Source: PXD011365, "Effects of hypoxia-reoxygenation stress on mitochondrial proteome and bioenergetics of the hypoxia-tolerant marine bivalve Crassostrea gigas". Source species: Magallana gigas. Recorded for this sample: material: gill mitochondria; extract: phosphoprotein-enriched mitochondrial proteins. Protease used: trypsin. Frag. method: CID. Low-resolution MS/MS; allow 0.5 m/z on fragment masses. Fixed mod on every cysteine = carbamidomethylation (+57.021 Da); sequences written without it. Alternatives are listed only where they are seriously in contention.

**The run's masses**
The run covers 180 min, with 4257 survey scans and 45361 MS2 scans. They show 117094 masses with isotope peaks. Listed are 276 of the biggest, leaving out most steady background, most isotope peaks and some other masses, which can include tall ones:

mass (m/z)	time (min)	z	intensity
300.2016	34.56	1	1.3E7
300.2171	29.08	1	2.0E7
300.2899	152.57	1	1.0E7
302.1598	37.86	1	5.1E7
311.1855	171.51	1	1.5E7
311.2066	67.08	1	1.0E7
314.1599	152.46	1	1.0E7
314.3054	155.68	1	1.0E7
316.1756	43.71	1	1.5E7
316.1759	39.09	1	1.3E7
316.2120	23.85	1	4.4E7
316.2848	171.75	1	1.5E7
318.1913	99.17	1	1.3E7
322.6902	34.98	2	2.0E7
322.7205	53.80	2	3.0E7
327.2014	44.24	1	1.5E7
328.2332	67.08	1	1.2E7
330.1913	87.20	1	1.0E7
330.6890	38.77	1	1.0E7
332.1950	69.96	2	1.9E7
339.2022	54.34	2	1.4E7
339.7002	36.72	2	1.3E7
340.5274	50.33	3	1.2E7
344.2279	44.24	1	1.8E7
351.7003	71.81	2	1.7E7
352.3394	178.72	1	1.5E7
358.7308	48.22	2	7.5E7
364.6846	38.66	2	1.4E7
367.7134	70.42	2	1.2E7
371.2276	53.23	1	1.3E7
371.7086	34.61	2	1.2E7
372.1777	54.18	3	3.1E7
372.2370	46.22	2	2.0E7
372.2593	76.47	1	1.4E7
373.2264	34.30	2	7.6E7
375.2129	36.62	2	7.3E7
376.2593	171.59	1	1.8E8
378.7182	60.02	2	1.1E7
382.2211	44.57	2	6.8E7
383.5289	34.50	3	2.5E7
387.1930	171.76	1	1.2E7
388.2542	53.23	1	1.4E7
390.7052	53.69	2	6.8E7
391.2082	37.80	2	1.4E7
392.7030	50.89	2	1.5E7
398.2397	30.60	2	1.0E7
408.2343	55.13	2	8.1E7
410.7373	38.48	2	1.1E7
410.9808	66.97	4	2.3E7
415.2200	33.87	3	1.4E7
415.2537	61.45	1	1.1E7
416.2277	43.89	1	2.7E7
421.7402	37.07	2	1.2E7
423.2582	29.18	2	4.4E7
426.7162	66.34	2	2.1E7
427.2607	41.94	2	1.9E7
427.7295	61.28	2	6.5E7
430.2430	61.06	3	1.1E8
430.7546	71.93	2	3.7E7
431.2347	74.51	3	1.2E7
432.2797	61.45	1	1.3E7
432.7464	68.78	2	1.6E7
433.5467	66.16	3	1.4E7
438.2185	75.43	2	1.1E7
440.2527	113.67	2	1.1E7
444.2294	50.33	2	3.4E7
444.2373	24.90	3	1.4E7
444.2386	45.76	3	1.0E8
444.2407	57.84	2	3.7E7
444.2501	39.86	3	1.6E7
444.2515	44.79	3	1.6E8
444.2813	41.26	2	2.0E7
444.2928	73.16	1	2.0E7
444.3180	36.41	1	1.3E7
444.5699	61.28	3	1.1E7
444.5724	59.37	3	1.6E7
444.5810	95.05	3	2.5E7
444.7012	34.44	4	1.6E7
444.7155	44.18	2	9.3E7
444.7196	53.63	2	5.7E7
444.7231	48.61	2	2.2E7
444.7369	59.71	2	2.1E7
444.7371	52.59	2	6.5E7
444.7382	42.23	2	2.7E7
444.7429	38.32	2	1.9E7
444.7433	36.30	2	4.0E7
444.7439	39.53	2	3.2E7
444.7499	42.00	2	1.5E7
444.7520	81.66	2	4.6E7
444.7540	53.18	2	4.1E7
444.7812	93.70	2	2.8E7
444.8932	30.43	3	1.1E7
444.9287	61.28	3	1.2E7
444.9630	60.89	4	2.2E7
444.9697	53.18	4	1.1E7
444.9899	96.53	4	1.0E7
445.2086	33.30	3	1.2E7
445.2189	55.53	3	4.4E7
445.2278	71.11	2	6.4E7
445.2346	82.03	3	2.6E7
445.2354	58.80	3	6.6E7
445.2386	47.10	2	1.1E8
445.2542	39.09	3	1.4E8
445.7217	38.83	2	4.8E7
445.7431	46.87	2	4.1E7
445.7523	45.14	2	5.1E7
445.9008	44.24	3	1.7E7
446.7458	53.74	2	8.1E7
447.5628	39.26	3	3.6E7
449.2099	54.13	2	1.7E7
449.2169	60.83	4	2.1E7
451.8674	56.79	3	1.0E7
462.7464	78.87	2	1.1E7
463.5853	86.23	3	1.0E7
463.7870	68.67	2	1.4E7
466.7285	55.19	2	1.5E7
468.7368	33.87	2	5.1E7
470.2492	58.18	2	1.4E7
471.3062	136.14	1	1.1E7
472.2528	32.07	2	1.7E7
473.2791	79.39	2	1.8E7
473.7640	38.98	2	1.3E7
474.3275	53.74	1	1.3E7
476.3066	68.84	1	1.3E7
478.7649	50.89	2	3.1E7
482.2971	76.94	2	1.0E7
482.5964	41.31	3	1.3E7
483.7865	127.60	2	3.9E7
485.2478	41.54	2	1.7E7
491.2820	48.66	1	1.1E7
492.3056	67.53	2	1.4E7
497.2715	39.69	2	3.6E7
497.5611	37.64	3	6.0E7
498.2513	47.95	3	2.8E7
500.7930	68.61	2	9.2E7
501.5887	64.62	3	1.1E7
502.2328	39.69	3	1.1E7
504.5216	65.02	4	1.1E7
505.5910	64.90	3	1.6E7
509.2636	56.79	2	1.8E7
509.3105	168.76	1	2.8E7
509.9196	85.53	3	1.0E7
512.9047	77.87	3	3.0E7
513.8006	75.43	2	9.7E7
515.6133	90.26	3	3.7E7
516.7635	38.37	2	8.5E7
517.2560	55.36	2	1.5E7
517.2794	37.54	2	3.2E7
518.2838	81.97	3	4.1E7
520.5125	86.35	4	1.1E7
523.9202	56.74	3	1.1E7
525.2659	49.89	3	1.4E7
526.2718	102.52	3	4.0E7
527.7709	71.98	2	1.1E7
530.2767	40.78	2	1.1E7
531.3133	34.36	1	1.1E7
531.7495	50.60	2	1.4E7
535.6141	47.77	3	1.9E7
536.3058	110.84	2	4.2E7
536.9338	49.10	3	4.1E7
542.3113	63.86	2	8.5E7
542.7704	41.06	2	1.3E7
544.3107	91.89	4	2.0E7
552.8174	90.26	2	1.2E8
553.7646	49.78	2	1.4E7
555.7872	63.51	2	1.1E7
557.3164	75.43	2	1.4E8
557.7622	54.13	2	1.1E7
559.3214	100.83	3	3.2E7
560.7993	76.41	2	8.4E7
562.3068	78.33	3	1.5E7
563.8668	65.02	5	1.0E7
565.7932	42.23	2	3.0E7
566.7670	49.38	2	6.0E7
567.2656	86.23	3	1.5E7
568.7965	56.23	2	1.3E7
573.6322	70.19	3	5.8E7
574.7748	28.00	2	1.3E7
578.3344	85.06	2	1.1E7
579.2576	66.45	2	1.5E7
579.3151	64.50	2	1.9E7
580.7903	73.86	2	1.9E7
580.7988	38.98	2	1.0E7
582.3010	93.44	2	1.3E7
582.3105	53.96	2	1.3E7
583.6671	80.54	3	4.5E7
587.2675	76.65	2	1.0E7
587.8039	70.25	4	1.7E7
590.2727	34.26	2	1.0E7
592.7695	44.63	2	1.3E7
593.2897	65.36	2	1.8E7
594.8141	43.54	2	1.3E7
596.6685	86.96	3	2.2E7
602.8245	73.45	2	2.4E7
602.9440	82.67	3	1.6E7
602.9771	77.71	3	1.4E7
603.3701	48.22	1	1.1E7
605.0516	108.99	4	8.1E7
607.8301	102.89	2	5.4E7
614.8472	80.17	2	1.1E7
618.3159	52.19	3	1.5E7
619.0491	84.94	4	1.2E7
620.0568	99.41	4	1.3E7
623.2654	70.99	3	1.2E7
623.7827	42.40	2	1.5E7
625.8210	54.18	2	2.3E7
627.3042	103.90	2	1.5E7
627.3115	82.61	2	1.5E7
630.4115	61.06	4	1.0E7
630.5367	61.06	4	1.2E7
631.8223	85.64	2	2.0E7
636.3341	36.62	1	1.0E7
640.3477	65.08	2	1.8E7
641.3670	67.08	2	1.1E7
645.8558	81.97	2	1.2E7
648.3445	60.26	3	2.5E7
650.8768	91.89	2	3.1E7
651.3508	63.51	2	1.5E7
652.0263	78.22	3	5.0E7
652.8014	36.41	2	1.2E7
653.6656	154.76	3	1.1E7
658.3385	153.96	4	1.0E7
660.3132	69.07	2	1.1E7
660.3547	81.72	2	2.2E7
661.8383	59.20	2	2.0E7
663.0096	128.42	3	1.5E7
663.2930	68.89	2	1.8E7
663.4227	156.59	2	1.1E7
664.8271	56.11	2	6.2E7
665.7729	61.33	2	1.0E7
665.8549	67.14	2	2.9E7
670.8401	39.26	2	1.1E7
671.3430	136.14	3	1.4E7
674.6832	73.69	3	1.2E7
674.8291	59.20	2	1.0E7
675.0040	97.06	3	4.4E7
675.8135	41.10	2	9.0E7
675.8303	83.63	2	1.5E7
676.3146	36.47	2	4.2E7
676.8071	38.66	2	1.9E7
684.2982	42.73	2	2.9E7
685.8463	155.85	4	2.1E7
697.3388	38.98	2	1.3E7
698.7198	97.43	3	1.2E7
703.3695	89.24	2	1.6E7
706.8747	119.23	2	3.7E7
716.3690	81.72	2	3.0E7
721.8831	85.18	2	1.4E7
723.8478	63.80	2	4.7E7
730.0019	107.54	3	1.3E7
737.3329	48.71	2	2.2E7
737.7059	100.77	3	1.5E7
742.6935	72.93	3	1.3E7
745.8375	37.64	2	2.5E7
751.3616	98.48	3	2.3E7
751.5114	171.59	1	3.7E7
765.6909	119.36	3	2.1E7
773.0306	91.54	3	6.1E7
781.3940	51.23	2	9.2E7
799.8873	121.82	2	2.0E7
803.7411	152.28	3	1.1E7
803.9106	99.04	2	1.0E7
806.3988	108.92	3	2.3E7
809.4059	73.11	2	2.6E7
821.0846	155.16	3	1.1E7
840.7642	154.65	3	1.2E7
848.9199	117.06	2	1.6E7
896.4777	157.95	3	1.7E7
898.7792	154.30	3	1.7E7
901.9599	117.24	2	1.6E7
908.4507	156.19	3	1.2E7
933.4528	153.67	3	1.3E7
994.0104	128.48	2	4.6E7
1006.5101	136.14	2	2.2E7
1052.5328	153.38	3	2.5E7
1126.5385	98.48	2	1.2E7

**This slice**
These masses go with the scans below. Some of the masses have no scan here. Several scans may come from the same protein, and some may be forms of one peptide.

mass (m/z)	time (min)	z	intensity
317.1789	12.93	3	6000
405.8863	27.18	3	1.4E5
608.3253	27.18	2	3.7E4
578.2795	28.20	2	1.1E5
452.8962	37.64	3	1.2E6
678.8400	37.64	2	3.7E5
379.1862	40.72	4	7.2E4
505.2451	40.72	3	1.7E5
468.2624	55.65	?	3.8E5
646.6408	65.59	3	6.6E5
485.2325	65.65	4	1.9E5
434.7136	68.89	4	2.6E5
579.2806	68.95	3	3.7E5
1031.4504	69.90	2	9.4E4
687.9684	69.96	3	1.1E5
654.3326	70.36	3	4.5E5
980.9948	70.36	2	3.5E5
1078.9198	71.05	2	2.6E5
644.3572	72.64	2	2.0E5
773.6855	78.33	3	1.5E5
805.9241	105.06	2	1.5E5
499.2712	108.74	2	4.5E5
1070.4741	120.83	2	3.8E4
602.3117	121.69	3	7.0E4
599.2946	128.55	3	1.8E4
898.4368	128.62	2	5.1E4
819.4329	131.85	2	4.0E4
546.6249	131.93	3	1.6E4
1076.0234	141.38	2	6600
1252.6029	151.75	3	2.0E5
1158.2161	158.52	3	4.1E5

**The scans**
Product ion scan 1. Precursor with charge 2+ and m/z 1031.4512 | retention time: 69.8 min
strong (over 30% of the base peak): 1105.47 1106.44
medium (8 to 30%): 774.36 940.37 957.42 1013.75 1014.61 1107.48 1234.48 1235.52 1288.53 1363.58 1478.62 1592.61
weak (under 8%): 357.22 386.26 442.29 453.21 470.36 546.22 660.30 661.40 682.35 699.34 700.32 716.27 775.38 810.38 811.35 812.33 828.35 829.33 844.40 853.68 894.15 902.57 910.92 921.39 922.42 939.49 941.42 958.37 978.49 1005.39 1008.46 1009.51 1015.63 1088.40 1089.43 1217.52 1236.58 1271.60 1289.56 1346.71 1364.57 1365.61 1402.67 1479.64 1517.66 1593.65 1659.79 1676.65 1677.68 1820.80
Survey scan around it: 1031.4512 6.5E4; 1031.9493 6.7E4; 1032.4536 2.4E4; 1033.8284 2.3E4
Top candidate: LQDINDEEPSFNNCPNR, high
Matched peaks: 357.22 is b_3; 386.26 is y_3; 442.29 is a_4; 453.21 is b_4-NH3; 470.36 is b_4; 546.22 is y_4; 660.30 is y_5; 661.40 is y_5 M+1; 682.35 is b_6-NH3; 699.34 is b_6; 774.36 is y_6; 775.38 is y_6 M+1; 810.38 is b_7-H2O; 811.35 is b_7-NH3; 812.33 is b_7-NH3 M+1; 828.35 is b_7; 910.92 is y_15++; 921.39 is y_7; 939.49 is b_8-H2O; 940.37 is b_8-NH3; 941.42 is b_8-NH3 M+1; 957.42 is b_8; 958.37 is b_8 M+1; 1008.46 is y_8; 1009.51 is y_8 M+1; 1088.40 is y_9-NH3; 1089.43 is y_9-NH3 M+1; 1105.47 is y_9; 1106.44 is y_9 M+1; 1217.52 is y_10-NH3; 1234.48 is y_10; 1235.52 is y_10 M+1; 1271.60 is b_11-NH3; 1288.53 is b_11; 1289.56 is b_11 M+1; 1363.58 is y_11; 1364.57 is y_11 M+1; 1402.67 is b_12; 1478.62 is y_12; 1479.64 is y_12 M+1; 1592.61 is y_13; 1593.65 is y_13 M+1; 1659.79 is b_14-NH3; 1676.65 is b_14; 1677.68 is b_14 M+1; 1820.80 is y_15

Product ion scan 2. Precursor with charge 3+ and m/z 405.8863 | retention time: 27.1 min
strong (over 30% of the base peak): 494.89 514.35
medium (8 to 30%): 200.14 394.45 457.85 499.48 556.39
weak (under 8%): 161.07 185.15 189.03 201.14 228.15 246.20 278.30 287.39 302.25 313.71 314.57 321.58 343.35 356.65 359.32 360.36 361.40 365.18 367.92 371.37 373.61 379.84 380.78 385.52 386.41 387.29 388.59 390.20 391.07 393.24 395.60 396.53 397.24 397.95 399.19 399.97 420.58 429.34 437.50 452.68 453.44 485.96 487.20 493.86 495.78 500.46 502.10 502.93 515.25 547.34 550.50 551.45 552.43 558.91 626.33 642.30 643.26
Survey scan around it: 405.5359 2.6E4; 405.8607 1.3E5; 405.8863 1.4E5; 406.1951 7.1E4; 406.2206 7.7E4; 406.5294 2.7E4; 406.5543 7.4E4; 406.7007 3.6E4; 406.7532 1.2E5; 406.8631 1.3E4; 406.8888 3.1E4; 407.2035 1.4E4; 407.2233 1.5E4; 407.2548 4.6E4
Top candidate: NIDRETQLAR, high
Matched peaks: 200.14 is a_2; 343.35 is b_3; 494.89 is y_8++; 499.48 is b_4; 500.46 is b_4 M+1; 551.45 is y_9++

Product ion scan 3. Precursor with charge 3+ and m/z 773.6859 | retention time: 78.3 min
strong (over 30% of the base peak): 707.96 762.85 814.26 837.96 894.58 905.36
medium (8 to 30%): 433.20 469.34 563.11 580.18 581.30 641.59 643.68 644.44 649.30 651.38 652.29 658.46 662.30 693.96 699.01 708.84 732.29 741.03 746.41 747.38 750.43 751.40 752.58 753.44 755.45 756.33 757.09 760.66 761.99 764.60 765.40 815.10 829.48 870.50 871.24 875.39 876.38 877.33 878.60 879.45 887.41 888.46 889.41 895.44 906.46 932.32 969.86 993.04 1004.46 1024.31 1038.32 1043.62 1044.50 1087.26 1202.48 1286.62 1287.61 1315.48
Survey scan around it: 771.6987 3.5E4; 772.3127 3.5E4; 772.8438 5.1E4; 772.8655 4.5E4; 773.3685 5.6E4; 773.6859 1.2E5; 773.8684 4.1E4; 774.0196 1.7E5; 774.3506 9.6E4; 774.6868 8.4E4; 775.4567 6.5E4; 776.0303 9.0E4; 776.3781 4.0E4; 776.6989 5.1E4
Top candidate: KMEIDEEYYNVQDVNNTSK, high
Matched peaks: 563.11 is y_5; 641.59 is y_11++; 658.46 is b_10++; 662.30 is y_6; 707.96 is b_11++; 746.41 is b_6; 762.85 is b_12-H2O++; 829.48 is b_13++; 875.39 is b_7; 887.41 is y_8-H2O; 905.36 is y_8; 906.46 is y_8 M+1; 993.04 is b_16++; 1004.46 is y_9; 1038.32 is b_8; 1043.62 is b_17++; 1087.26 is b_18++ or y_18-H2O++; 1315.48 is b_10

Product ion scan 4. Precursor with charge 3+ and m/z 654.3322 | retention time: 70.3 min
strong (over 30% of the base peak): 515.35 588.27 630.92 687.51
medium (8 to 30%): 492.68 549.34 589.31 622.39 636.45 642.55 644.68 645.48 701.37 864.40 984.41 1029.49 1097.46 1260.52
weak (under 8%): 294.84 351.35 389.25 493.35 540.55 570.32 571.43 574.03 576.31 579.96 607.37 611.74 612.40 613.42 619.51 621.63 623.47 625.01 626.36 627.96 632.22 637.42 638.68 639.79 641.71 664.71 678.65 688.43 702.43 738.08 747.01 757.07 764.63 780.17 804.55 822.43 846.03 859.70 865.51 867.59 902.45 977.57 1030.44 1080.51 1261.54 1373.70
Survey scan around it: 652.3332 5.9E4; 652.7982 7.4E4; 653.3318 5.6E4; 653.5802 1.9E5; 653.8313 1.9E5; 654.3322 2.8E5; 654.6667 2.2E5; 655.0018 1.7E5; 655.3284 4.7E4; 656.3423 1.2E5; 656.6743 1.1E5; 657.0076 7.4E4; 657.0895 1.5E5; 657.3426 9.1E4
Top candidate: NLNQNSQNALYIPTNTR, fairly high
Matched peaks: 492.68 is b_9++; 549.34 is b_10++; 570.32 is y_5-H2O; 588.27 is y_5; 589.31 is y_5 M+1; 630.92 is b_11++; 687.51 is b_12++; 701.37 is y_6; 702.43 is y_6 M+1; 864.40 is y_7; 865.51 is y_7 M+1; 867.59 is y_15++; 977.57 is y_8; 984.41 is b_9; 1080.51 is b_10-NH3; 1097.46 is b_10; 1260.52 is b_11; 1261.54 is b_11 M+1; 1373.70 is b_12

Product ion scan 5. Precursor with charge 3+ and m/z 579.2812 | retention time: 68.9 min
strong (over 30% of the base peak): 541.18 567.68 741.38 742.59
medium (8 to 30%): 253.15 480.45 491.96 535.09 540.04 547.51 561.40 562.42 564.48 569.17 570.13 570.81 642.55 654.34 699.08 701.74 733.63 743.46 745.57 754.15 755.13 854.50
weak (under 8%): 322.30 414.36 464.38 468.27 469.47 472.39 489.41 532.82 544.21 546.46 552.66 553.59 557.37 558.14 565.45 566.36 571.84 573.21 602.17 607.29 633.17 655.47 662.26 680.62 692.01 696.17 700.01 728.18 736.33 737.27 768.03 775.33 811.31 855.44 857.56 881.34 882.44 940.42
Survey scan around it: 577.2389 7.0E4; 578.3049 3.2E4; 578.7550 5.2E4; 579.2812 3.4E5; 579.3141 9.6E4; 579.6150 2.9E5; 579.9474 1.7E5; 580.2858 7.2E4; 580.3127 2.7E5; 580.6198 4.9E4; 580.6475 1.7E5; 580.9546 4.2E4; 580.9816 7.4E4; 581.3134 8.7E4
Top candidate: DHSIEGDKLSWSAYK, high
Matched peaks: 253.15 is b_2; 468.27 is y_4; 491.96 is y_8++; 541.18 is y_14+++; 642.55 is y_11++; 654.34 is y_5; 655.47 is y_5 M+1; 699.08 is y_12++; 733.63 is y_13-H2O++; 736.33 is b_7-H2O; 741.38 is y_6; 742.59 is y_13++; 854.50 is y_7; 855.44 is y_7 M+1; 882.44 is b_8

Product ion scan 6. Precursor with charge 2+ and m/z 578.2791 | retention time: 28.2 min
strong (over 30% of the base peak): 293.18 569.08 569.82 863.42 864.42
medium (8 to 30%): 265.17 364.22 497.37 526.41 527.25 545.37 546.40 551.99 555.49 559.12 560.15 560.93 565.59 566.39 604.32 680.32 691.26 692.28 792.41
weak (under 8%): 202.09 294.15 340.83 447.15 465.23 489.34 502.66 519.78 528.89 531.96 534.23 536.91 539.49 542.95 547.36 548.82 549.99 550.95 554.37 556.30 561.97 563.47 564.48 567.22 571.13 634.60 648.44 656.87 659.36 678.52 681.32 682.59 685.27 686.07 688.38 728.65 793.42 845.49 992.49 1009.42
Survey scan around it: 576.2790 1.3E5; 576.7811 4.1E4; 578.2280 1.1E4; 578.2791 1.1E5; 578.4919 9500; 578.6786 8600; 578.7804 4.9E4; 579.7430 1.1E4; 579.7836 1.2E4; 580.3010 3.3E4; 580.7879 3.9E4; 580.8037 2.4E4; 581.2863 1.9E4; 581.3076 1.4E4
Top candidate: YEATSDQTLK, high
Matched peaks: 265.17 is a_2; 293.18 is b_2; 364.22 is b_3; 447.15 is b_4-H2O; 465.23 is b_4; 489.34 is y_4; 534.23 is b_5-H2O; 551.99 is b_5; 569.08 is precursor-H2O++; 604.32 is y_5; 691.26 is y_6; 692.28 is y_6 M+1; 792.41 is y_7; 793.42 is y_7 M+1; 845.49 is y_8-H2O; 863.42 is y_8; 864.42 is y_8 M+1; 1009.42 is b_9

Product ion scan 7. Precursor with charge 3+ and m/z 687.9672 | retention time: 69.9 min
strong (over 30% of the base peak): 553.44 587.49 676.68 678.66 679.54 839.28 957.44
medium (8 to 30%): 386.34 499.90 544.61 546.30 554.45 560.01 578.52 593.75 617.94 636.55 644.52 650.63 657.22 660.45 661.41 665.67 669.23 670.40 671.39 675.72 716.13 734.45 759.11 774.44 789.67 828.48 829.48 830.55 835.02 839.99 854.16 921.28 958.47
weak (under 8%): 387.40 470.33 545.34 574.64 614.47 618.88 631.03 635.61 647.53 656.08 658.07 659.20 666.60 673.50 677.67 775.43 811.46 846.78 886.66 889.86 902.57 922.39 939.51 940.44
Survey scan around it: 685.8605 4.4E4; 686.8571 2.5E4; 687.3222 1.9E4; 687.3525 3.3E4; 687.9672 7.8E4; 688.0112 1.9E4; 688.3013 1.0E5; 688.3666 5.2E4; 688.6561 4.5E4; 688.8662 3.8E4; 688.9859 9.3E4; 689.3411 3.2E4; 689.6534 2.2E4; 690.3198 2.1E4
Same neutral mass as scan 1, in a different charge state and at about the same time. The peaks in common include that scan's b_4, b_7, b_8, y_3, y_4, y_5 and y_6.
Top candidate: LQDINDEEPSFNNCPNR, high
Matched peaks: 386.34 is y_3; 387.40 is y_3 M+1; 470.33 is b_4; 546.30 is y_4; 553.44 is y_9++; 617.94 is y_10++; 660.45 is y_5; 759.11 is b_13++; 774.44 is y_6; 775.43 is y_6 M+1; 811.46 is b_7-NH3; 828.48 is b_7; 839.28 is b_14++; 939.51 is b_8-H2O; 957.44 is b_8; 958.47 is b_8 M+1

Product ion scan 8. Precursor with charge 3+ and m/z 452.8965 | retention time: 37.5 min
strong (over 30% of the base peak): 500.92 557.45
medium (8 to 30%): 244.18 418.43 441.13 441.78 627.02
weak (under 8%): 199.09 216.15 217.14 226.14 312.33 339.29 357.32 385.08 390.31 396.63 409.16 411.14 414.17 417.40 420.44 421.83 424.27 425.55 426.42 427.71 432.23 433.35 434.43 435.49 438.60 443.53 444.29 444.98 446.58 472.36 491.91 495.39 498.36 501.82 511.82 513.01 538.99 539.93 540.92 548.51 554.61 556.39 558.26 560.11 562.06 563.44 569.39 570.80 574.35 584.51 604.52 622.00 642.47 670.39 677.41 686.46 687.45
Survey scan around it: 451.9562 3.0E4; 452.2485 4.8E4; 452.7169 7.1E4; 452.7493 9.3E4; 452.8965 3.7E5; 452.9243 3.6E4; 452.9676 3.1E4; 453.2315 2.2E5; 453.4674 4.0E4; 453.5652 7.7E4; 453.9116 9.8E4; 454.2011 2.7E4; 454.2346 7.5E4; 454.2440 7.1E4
Top candidate: NELGTTALHDASK, high
Matched peaks: 226.14 is b_2-H2O; 244.18 is b_2; 357.32 is b_3; 421.83 is y_8++; 472.36 is y_9++; 500.92 is y_10++; 557.45 is y_5 or y_11++; 622.00 is y_12++; 687.45 is b_7

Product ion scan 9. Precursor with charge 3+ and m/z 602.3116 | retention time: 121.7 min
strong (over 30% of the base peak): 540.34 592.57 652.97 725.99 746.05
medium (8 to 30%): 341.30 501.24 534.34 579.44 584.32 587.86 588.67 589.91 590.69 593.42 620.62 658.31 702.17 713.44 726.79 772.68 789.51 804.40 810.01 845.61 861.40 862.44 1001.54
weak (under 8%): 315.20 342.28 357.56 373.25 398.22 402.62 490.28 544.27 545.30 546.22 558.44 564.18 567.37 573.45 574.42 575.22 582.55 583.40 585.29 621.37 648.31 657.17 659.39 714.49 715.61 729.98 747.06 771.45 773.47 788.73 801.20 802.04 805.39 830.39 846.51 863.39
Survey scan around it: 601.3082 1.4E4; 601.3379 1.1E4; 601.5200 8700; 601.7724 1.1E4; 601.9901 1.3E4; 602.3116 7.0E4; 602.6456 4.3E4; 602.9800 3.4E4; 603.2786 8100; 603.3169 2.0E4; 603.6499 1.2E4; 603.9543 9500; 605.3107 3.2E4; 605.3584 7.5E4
Top candidate: DAQWFRPTTVDDLIK, high
Matched peaks: 315.20 is b_3; 373.25 is y_3; 501.24 is b_4 or y_9++; 540.34 is y_13+++; 579.44 is y_10++; 648.31 is b_5; 652.97 is y_11++; 702.17 is y_6; 746.05 is y_12++; 804.40 is b_6; 810.01 is y_13++; 845.61 is y_14++; 1001.54 is y_9

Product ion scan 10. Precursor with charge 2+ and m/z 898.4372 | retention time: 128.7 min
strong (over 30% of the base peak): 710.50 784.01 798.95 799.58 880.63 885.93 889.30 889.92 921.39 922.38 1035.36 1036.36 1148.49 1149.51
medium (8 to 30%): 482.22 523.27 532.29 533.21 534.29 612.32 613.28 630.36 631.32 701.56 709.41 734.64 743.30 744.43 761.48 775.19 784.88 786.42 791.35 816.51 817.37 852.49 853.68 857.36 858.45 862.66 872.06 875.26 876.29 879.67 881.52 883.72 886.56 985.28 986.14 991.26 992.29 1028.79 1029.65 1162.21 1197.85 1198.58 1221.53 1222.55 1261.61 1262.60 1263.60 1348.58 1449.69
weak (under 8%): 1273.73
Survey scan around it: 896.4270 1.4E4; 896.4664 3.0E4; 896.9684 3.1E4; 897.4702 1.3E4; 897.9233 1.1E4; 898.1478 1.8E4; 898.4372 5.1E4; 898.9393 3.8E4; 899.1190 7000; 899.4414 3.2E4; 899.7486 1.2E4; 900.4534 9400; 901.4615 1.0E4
Top candidate: QAFTSIINPDWDFNK, high
Matched peaks: 523.27 is y_4; 630.36 is b_6-H2O; 709.41 is y_5; 743.30 is b_7-H2O; 744.43 is b_7-NH3; 761.48 is b_7; 798.95 is y_13++; 857.36 is b_8-H2O; 889.30 is precursor-H2O++; 921.39 is y_7; 922.38 is y_7 M+1; 1035.36 is y_8; 1036.36 is y_8 M+1; 1148.49 is y_9; 1149.51 is y_9 M+1; 1261.61 is y_10; 1262.60 is y_10 M+1; 1273.73 is b_11; 1348.58 is y_11; 1449.69 is y_12

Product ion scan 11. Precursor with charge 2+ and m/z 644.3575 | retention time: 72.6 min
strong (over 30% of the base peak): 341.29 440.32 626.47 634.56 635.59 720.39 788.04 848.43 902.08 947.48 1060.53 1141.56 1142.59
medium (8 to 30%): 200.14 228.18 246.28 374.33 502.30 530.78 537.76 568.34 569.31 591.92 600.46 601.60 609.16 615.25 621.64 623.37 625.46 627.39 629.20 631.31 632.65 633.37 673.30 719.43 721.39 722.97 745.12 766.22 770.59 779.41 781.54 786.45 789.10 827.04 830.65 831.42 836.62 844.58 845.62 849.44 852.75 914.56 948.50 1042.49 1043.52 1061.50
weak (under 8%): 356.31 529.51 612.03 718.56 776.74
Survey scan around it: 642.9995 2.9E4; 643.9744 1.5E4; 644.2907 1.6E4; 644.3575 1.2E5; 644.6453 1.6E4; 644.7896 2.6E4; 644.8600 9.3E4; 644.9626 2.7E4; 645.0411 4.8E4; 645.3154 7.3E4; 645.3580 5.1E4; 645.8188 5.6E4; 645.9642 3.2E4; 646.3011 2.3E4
Top candidate: NILVQSMQQVK, high
Matched peaks: 200.14 is a_2; 228.18 is b_2; 246.28 is y_2; 341.29 is b_3; 356.31 is y_3-H2O; 374.33 is y_3; 440.32 is b_4; 502.30 is y_4; 530.78 is y_9++; 568.34 is b_5; 569.31 is b_5 M+1; 633.37 is y_5; 635.59 is precursor-H2O++; 720.39 is y_6; 721.39 is y_6 M+1; 786.45 is b_7; 848.43 is y_7; 849.44 is y_7 M+1; 914.56 is b_8; 947.48 is y_8; 948.50 is y_8 M+1; 1042.49 is b_9; 1060.53 is y_9; 1061.50 is y_9 M+1; 1141.56 is b_10; 1142.59 is b_10 M+1

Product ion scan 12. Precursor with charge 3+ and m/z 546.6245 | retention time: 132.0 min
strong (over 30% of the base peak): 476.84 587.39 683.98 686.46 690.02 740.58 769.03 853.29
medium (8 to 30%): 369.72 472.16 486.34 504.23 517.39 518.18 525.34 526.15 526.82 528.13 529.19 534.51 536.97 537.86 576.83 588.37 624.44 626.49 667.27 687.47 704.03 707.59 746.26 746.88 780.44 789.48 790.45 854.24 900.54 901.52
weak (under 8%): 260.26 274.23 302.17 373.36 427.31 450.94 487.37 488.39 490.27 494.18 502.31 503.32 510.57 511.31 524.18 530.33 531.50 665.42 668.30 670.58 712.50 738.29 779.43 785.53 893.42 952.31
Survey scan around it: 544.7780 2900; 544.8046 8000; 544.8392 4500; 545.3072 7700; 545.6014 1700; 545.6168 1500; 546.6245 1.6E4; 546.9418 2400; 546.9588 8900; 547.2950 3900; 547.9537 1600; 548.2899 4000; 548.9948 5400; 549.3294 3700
Top candidate: ACSANYADVVTLLIK, high
Matched peaks: 260.26 is y_2; 369.72 is b_7++; 373.36 is y_3; 427.31 is b_8++; 450.94 is y_8++; 476.84 is b_9++; 486.34 is y_4; 487.37 is y_4 M+1; 504.23 is b_5; 517.39 is b_10-H2O++; 526.15 is b_10++; 576.83 is b_11++; 587.39 is y_5; 588.37 is y_5 M+1; 624.44 is b_12-H2O++; 667.27 is b_6; 668.30 is b_6 M+1; 686.46 is y_6; 687.47 is y_6 M+1; 690.02 is b_13++; 704.03 is y_13++; 738.29 is b_7; 746.26 is b_14++; 785.53 is y_7; 853.29 is b_8; 854.24 is b_8 M+1; 900.54 is y_8; 901.52 is y_8 M+1; 952.31 is b_9

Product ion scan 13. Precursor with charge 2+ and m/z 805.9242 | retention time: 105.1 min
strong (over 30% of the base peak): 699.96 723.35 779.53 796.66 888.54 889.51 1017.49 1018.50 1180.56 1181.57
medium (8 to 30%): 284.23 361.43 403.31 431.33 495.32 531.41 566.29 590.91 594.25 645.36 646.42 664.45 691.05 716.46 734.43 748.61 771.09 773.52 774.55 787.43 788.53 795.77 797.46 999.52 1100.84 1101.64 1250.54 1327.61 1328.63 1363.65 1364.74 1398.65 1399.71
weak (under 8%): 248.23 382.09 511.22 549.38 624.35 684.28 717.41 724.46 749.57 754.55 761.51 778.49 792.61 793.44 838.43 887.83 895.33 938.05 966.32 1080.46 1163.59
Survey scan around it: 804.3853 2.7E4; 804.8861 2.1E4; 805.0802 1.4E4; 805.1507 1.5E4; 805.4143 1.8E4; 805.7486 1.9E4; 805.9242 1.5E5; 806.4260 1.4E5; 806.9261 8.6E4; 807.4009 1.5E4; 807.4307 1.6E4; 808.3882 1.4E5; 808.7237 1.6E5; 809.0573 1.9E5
Top candidate: LVAFYEN[+0.9840]GANGLITK, high
Matched peaks: 248.23 is y_2; 284.23 is b_3; 403.31 is a_4; 431.33 is b_4; 531.41 is y_5; 566.29 is a_5; 590.91 is y_11++; 594.25 is b_5; 645.36 is y_6; 664.45 is y_12++; 691.05 is y_13-H2O++; 699.96 is y_13++; 716.46 is y_7; 717.41 is y_7 M+1; 723.35 is b_6; 724.46 is b_6 M+1; 773.52 is y_8; 774.55 is y_8 M+1; 796.66 is precursor-H2O++; 838.43 is b_7; 888.54 is y_9; 889.51 is y_9 M+1; 895.33 is b_8; 966.32 is b_9; 999.52 is y_10-H2O; 1017.49 is y_10; 1018.50 is y_10 M+1; 1080.46 is b_10; 1163.59 is y_11-NH3; 1180.56 is y_11; 1181.57 is y_11 M+1; 1250.54 is b_12; 1327.61 is y_12; 1328.63 is y_12 M+1; 1363.65 is b_13; 1364.74 is b_13 M+1; 1398.65 is y_13; 1399.71 is y_13 M+1

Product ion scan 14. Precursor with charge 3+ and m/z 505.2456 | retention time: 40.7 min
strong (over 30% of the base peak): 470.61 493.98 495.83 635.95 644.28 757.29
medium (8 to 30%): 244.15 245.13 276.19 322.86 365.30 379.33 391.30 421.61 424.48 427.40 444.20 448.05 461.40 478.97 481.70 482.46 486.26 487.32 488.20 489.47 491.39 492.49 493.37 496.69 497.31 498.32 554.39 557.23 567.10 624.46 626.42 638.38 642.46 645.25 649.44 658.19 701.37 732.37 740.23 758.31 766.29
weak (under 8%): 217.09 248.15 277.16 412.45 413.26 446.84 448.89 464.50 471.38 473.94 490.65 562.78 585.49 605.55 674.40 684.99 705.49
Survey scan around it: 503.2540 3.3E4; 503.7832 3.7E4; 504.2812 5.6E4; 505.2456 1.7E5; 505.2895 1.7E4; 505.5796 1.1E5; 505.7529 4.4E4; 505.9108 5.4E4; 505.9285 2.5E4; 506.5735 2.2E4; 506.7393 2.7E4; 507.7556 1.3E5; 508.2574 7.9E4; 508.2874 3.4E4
Top candidate: NEHYNVISLCHK, high
Matched peaks: 244.15 is b_2; 379.33 is y_6++ or b_6++; 444.20 is y_3; 557.23 is y_4; 635.95 is y_10++; 644.28 is y_5; 645.25 is y_5 M+1; 658.19 is b_5; 757.29 is y_6 or b_6

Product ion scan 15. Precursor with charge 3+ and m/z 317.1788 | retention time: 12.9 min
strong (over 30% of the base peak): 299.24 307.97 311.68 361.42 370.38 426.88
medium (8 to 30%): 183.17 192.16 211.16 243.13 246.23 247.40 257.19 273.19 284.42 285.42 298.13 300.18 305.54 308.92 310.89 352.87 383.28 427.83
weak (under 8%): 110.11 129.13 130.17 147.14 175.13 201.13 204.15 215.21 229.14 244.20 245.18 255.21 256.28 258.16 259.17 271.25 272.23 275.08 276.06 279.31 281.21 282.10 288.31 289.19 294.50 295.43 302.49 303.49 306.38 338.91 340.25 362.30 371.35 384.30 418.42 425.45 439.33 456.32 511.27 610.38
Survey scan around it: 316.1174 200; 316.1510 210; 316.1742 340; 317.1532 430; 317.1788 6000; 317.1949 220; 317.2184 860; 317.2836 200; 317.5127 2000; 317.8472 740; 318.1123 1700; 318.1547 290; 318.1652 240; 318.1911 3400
Top candidate: [-17.0265]-QRDLAHVK, low; or PITAGTNFK isolated at M+1, very low
Matched peaks (first sequence): 110.11 is H immonium; 147.14 is y_1; 192.16 is b_3++ or y_3++; 246.23 is y_2; 284.42 is y_5++ or b_5++; 352.87 is b_6++; 383.28 is y_3 or b_3

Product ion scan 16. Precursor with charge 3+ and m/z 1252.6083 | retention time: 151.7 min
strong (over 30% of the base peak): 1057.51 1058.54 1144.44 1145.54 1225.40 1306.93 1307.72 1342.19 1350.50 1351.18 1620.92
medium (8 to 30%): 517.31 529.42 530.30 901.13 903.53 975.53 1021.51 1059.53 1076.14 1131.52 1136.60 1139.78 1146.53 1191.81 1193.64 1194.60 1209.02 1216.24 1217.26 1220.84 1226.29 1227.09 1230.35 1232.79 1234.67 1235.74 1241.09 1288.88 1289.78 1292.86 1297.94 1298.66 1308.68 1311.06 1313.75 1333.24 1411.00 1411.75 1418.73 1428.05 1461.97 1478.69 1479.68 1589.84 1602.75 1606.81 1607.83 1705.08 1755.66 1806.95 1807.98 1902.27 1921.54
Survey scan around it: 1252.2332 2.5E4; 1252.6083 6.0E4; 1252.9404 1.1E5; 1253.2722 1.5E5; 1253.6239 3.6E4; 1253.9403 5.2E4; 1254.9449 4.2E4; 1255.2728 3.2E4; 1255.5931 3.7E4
Top candidate: VIDSFDGTTSLNEVQSILSSQNLYSPGPCEPATTK, fairly high
Matched peaks: 517.31 is y_5; 529.42 is y_10++; 903.53 is y_8; 975.53 is y_18++; 1057.51 is y_10; 1058.54 is y_10 M+1; 1136.60 is b_11; 1139.78 is y_21++; 1144.44 is y_11; 1216.24 is b_23-H2O++; 1225.40 is b_23++; 1297.94 is b_24-H2O++; 1306.93 is b_24++; 1311.06 is y_24++; 1350.50 is b_25++; 1411.00 is y_26++; 1478.69 is b_14; 1606.81 is b_15; 1607.83 is b_15 M+1; 1806.95 is b_17; 1807.98 is b_17 M+1

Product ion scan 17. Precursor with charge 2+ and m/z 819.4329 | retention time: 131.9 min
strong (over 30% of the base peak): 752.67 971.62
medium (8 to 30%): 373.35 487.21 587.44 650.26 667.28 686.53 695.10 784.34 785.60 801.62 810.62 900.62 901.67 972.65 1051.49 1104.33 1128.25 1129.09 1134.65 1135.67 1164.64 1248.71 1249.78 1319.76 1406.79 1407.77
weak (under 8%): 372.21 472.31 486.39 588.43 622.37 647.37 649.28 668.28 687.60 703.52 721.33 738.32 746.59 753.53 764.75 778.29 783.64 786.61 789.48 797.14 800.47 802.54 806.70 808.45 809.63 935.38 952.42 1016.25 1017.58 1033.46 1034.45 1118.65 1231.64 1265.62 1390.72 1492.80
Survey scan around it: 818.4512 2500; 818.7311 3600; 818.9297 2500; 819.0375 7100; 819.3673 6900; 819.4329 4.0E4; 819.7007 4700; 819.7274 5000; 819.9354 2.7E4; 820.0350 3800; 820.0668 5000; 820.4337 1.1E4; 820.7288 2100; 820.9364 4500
Same neutral mass as scan 12, at another charge and at about the same time. Shared peaks include scan 12's b_7, b_9, y_3, y_4, y_5, y_6, y_7 and y_8.
Top candidate: ACSANYADVVTLLIK, high
Matched peaks: 372.21 is b_4-H2O; 373.35 is y_3; 486.39 is y_4; 487.21 is b_5-NH3; 587.44 is y_5; 588.43 is y_5 M+1; 649.28 is b_6-H2O; 650.26 is b_6-NH3; 667.28 is b_6; 668.28 is b_6 M+1; 686.53 is y_6; 687.60 is y_6 M+1; 695.10 is y_13-H2O++; 721.33 is b_7-NH3; 738.32 is b_7; 785.60 is y_7; 810.62 is precursor-H2O++; 900.62 is y_8; 901.67 is y_8 M+1; 935.38 is b_9-NH3; 952.42 is b_9; 971.62 is y_9; 972.65 is y_9 M+1; 1033.46 is b_10-H2O; 1034.45 is b_10-NH3; 1051.49 is b_10; 1134.65 is y_10; 1135.67 is y_10 M+1; 1231.64 is y_11-NH3; 1248.71 is y_11; 1249.78 is y_11 M+1; 1265.62 is b_12; 1319.76 is y_12; 1406.79 is y_13; 1407.77 is y_13 M+1

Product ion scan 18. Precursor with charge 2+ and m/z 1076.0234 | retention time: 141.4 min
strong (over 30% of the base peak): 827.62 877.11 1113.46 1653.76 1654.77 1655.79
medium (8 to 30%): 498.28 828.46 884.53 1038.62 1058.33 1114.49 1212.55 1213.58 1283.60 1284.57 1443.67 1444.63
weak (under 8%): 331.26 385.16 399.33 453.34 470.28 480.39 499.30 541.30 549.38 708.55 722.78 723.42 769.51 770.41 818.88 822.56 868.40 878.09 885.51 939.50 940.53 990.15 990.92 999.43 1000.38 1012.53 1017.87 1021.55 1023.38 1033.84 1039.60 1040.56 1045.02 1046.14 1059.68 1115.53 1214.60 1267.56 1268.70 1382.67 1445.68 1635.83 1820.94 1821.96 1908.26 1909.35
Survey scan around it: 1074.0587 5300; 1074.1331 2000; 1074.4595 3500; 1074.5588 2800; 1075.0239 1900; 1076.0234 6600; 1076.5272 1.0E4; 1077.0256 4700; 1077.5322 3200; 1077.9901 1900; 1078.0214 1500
Top candidate: GLLDVPICAVNDDGYFASPK, high
Matched peaks: 331.26 is y_3; 385.16 is y_4-NH3; 399.33 is b_4; 470.28 is a_5; 480.39 is b_5-H2O; 498.28 is b_5; 499.30 is b_5 M+1; 549.38 is y_5; 708.55 is b_7; 769.51 is y_7; 827.62 is y_15++; 868.40 is b_8; 877.11 is y_16++; 884.53 is y_8; 885.51 is y_8 M+1; 939.50 is b_9; 940.53 is b_9 M+1; 990.92 is y_18++; 999.43 is y_9; 1000.38 is y_9 M+1; 1021.55 is b_10-NH3; 1038.62 is b_10; 1039.60 is b_10 M+1; 1113.46 is y_10; 1114.49 is y_10 M+1; 1212.55 is y_11; 1213.58 is y_11 M+1; 1267.56 is b_12; 1268.70 is b_12 M+1; 1283.60 is y_12; 1284.57 is y_12 M+1; 1382.67 is b_13; 1443.67 is y_13; 1444.63 is y_13 M+1; 1635.83 is y_15-H2O; 1653.76 is y_15; 1654.77 is y_15 M+1; 1820.94 is b_17; 1821.96 is b_17 M+1

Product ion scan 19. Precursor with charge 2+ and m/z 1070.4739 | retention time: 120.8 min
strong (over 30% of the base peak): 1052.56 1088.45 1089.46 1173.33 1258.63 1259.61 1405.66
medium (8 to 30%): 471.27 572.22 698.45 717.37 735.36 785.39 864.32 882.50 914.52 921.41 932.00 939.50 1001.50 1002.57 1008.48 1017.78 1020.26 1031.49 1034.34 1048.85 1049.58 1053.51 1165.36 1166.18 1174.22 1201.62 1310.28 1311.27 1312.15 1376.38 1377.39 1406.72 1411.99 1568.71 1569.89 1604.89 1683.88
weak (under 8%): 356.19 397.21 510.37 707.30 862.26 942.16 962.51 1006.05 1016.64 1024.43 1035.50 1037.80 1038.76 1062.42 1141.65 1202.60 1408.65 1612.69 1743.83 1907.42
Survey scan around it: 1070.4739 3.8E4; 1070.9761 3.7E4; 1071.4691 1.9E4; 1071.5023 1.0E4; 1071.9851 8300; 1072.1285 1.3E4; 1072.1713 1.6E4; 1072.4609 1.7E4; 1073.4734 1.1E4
Top candidate: TPEEDYFGISSESGMLYSK, high
Matched peaks: 397.21 is y_3; 510.37 is y_4; 572.22 is b_5; 698.45 is y_6; 707.30 is a_6; 717.37 is b_6-H2O; 735.36 is b_6; 785.39 is y_7; 864.32 is b_7-H2O; 882.50 is b_7; 914.52 is y_8; 921.41 is b_8-H2O; 939.50 is b_8; 962.51 is y_17-H2O++; 1001.50 is y_9; 1002.57 is y_9 M+1; 1020.26 is y_18++; 1024.43 is a_9; 1052.56 is b_9; 1053.51 is b_9 M+1; 1088.45 is y_10; 1089.46 is y_10 M+1; 1201.62 is y_11; 1202.60 is y_11 M+1; 1258.63 is y_12; 1259.61 is y_12 M+1; 1405.66 is y_13; 1406.72 is y_13 M+1; 1568.71 is y_14; 1569.89 is y_14 M+1; 1612.69 is b_15-H2O; 1683.88 is y_15; 1743.83 is b_16

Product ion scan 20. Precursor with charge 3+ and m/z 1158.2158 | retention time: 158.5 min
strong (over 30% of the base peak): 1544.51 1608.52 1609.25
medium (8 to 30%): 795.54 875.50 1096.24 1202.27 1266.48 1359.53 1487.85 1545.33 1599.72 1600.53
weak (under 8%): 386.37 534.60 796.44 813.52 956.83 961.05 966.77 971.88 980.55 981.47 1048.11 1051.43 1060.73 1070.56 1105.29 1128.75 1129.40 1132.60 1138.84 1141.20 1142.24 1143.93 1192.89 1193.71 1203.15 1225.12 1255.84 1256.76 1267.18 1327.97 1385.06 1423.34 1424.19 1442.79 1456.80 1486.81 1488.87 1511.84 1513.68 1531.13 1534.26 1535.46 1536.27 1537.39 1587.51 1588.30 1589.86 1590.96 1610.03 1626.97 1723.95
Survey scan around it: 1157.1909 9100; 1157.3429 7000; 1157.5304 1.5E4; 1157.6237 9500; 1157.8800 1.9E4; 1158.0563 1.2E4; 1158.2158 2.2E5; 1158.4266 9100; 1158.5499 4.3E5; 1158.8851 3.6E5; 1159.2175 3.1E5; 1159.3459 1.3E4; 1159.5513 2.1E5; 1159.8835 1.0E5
Top candidate: GIEGGFGSDCLVHLFCPLCALVQDAQEIQPAA, high
Matched peaks: 386.37 is y_4; 795.54 is b_15++; 875.50 is b_16++; 1060.73 is b_19++; 1070.56 is y_10; 1096.24 is b_20++; 1141.20 is y_20++; 1202.27 is b_22++; 1266.48 is b_23++; 1359.53 is b_25++; 1385.06 is y_24++; 1423.34 is b_26++; 1442.79 is b_14; 1456.80 is y_26++; 1487.85 is b_27++; 1513.68 is y_14; 1544.51 is b_28++; 1587.51 is y_29++; 1589.86 is b_15; 1590.96 is b_15 M+1; 1599.72 is b_29-H2O++ or b_29-NH3++; 1608.52 is b_29++; 1626.97 is y_15; 1723.95 is y_16

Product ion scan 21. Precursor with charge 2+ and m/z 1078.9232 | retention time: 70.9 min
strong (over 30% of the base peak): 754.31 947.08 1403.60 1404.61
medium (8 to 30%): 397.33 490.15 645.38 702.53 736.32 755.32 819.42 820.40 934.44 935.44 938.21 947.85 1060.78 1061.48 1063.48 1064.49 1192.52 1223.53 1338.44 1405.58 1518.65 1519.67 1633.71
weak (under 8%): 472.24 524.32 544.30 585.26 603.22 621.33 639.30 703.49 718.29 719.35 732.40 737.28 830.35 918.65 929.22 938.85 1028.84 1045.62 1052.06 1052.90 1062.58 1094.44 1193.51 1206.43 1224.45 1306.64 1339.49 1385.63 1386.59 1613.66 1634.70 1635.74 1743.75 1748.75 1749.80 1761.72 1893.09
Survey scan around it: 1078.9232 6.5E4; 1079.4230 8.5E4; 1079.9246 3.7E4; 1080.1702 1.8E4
Top candidate: TYGSDDDPNEEDSSTFSYK, high
Matched peaks: 397.33 is y_3; 524.32 is b_5; 544.30 is y_4; 621.33 is b_6-H2O; 639.30 is b_6; 645.38 is y_5; 702.53 is y_12++; 732.40 is y_6; 736.32 is b_7-H2O; 754.31 is b_7; 755.32 is b_7 M+1; 819.42 is y_7; 820.40 is y_7 M+1; 934.44 is y_8; 935.44 is y_8 M+1; 947.08 is y_17++; 1045.62 is y_9-H2O; 1063.48 is y_9; 1064.49 is y_9 M+1; 1094.44 is b_10; 1192.52 is y_10; 1193.51 is y_10 M+1; 1206.43 is b_11-NH3; 1223.53 is b_11; 1224.45 is b_11 M+1; 1306.64 is y_11; 1338.44 is b_12; 1339.49 is b_12 M+1; 1385.63 is y_12-H2O; 1386.59 is y_12-NH3; 1403.60 is y_12; 1404.61 is y_12 M+1; 1518.65 is y_13; 1519.67 is y_13 M+1; 1613.66 is b_15; 1633.71 is y_14; 1634.70 is y_14 M+1; 1743.75 is b_16-NH3; 1748.75 is y_15; 1749.80 is y_15 M+1

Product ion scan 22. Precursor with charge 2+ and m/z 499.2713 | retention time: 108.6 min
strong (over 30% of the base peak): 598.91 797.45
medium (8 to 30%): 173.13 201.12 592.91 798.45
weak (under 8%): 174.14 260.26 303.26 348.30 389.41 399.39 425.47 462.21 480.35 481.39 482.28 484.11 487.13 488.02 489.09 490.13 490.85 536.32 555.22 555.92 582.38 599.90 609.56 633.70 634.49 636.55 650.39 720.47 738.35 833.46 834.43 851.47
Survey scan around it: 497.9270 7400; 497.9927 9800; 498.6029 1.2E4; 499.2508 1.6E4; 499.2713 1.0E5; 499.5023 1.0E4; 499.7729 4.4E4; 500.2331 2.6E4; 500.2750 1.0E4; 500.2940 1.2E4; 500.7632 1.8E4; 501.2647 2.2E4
Top candidate: SIFNFEIK, high
Matched peaks: 173.13 is a_2; 201.12 is b_2; 260.26 is y_2; 399.39 is y_6++; 536.32 is y_4; 650.39 is y_5; 738.35 is b_6; 797.45 is y_6; 798.45 is y_6 M+1; 834.43 is b_7-NH3; 851.47 is b_7

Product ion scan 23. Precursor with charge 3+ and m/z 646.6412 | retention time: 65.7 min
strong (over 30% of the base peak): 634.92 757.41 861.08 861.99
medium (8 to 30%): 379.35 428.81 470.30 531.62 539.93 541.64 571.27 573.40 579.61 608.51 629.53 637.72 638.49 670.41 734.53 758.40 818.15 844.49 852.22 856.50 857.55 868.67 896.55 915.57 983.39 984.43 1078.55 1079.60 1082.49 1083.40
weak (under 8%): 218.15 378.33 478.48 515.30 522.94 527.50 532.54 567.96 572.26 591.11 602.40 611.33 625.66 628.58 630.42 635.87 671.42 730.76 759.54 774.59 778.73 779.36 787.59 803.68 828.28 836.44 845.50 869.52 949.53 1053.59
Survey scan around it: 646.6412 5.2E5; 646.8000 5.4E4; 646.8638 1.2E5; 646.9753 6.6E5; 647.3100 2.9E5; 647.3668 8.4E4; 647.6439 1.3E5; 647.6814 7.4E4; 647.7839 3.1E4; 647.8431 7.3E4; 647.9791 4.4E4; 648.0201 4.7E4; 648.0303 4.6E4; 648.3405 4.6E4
Top candidate: DSTSSDKDFVVSVTHDAK, high
Matched peaks: 218.15 is y_2; 379.35 is y_7++; 428.81 is y_8++; 470.30 is y_4; 478.48 is y_9++; 541.64 is b_10++; 571.27 is y_5; 572.26 is y_5 M+1; 579.61 is y_16+++; 608.51 is y_17+++; 634.92 is b_12++; 670.41 is y_6; 757.41 is y_7; 758.40 is y_7 M+1; 774.59 is y_14++; 818.15 is y_15++; 836.44 is b_8; 856.50 is y_8; 857.55 is y_8 M+1; 861.08 is b_16++; 868.67 is y_16++; 896.55 is b_17++; 983.39 is b_9; 984.43 is b_9 M+1; 1082.49 is b_10; 1083.40 is b_10 M+1

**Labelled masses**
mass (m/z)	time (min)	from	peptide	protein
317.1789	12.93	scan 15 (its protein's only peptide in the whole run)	[-17.0265]-QRDLAHVK (only a guess)	EF-hand domain-containing protein (A0A8W8LUN3), if the peptide is right (rests on one peptide)
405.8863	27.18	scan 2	NIDRETQLAR	Cadherin-23 (K1PXB6)
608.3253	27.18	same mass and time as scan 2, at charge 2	NIDRETQLAR	Cadherin-23 (K1PXB6)
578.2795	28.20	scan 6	YEATSDQTLK	Cadherin-23 (K1PXB6)
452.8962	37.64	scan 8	NELGTTALHDASK	Tyrosine-protein kinase (A0A8W8IY10)
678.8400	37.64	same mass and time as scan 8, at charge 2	NELGTTALHDASK	Tyrosine-protein kinase (A0A8W8IY10)
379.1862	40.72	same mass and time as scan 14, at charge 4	NEHYNVISLCHK	Tyrosine-protein kinase (A0A8W8IY10)
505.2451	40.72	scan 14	NEHYNVISLCHK	Tyrosine-protein kinase (A0A8W8IY10)
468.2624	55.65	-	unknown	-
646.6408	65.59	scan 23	DSTSSDKDFVVSVTHDAK	Tyrosine-protein kinase (A0A8W8IY10)
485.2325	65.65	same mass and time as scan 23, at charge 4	DSTSSDKDFVVSVTHDAK	Tyrosine-protein kinase (A0A8W8IY10)
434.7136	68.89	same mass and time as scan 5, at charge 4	DHSIEGDKLSWSAYK	Reticulocalbin-3 (A0A8W8NHG0)
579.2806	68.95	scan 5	DHSIEGDKLSWSAYK	Reticulocalbin-3 (A0A8W8NHG0)
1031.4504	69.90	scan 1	LQDINDEEPSFNNCPNR	Cadherin-23 (K1PXB6)
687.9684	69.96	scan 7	LQDINDEEPSFNNCPNR	Cadherin-23 (K1PXB6)
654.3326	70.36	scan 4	NLNQNSQNALYIPTNTR	Cadherin-23 (K1PXB6)
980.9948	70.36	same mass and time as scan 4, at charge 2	NLNQNSQNALYIPTNTR	Cadherin-23 (K1PXB6)
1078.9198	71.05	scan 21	TYGSDDDPNEEDSSTFSYK	Reticulocalbin-3 (A0A8W8NHG0)
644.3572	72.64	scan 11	NILVQSMQQVK	Tyrosine-protein kinase (A0A8W8IY10)
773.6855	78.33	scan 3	KMEIDEEYYNVQDVNNTSK	Tyrosine-protein kinase (A0A8W8IY10)
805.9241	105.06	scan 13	LVAFYEN[+0.9840]GANGLITK	Tyrosine-protein kinase (A0A8W8IY10)
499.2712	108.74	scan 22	SIFNFEIK	Tyrosine-protein kinase (A0A8W8IY10)
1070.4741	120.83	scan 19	TPEEDYFGISSESGMLYSK	Cadherin-23 (K1PXB6)
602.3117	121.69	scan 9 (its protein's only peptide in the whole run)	DAQWFRPTTVDDLIK	FAD-binding PCMH-type domain-containing protein (A0A8W8N626) (rests on one peptide)
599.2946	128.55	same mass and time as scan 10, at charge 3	QAFTSIINPDWDFNK	Vesicle-fusing ATPase (K1P7K8)
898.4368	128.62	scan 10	QAFTSIINPDWDFNK	Vesicle-fusing ATPase (K1P7K8)
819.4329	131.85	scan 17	ACSANYADVVTLLIK	Tyrosine-protein kinase (A0A8W8IY10)
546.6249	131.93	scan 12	ACSANYADVVTLLIK	Tyrosine-protein kinase (A0A8W8IY10)
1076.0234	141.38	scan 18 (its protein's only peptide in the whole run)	GLLDVPICAVNDDGYFASPK	Protein SPATIAL (K1R2A0) (rests on one peptide)
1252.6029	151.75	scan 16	VIDSFDGTTSLNEVQSILSSQNLYSPGPCEPATTK	Cadherin-23 (K1PXB6)
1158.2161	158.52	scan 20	GIEGGFGSDCLVHLFCPLCALVQDAQEIQPAA	Uncharacterized protein (A0A8W8M4B8)

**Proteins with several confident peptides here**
- Scans 1, 2, 4, 6, 7, 16 and 19: 6 peptides of Cadherin-23 (CGI_10025805, K1PXB6, Magallana gigas). These scans cover residues 120-129, 389-398, 1259-1277, 1428-1444, 1710-1726 and 1751-1785 of its 1872 residues.
- Scans 3, 8, 11, 12, 13, 14, 17, 22 and 23: 8 peptides of Tyrosine-protein kinase (A0A8W8IY10, Magallana gigas). These scans cover residues 90-107, 135-149, 200-212, 243-257, 370-381, 383-390, 439-457 and 660-670 of its 807 residues.
- Scans 5 and 21: 2 peptides of Reticulocalbin-3 (A0A8W8NHG0, Magallana gigas). These scans cover residues 126-140 and 143-161 of its 339 residues.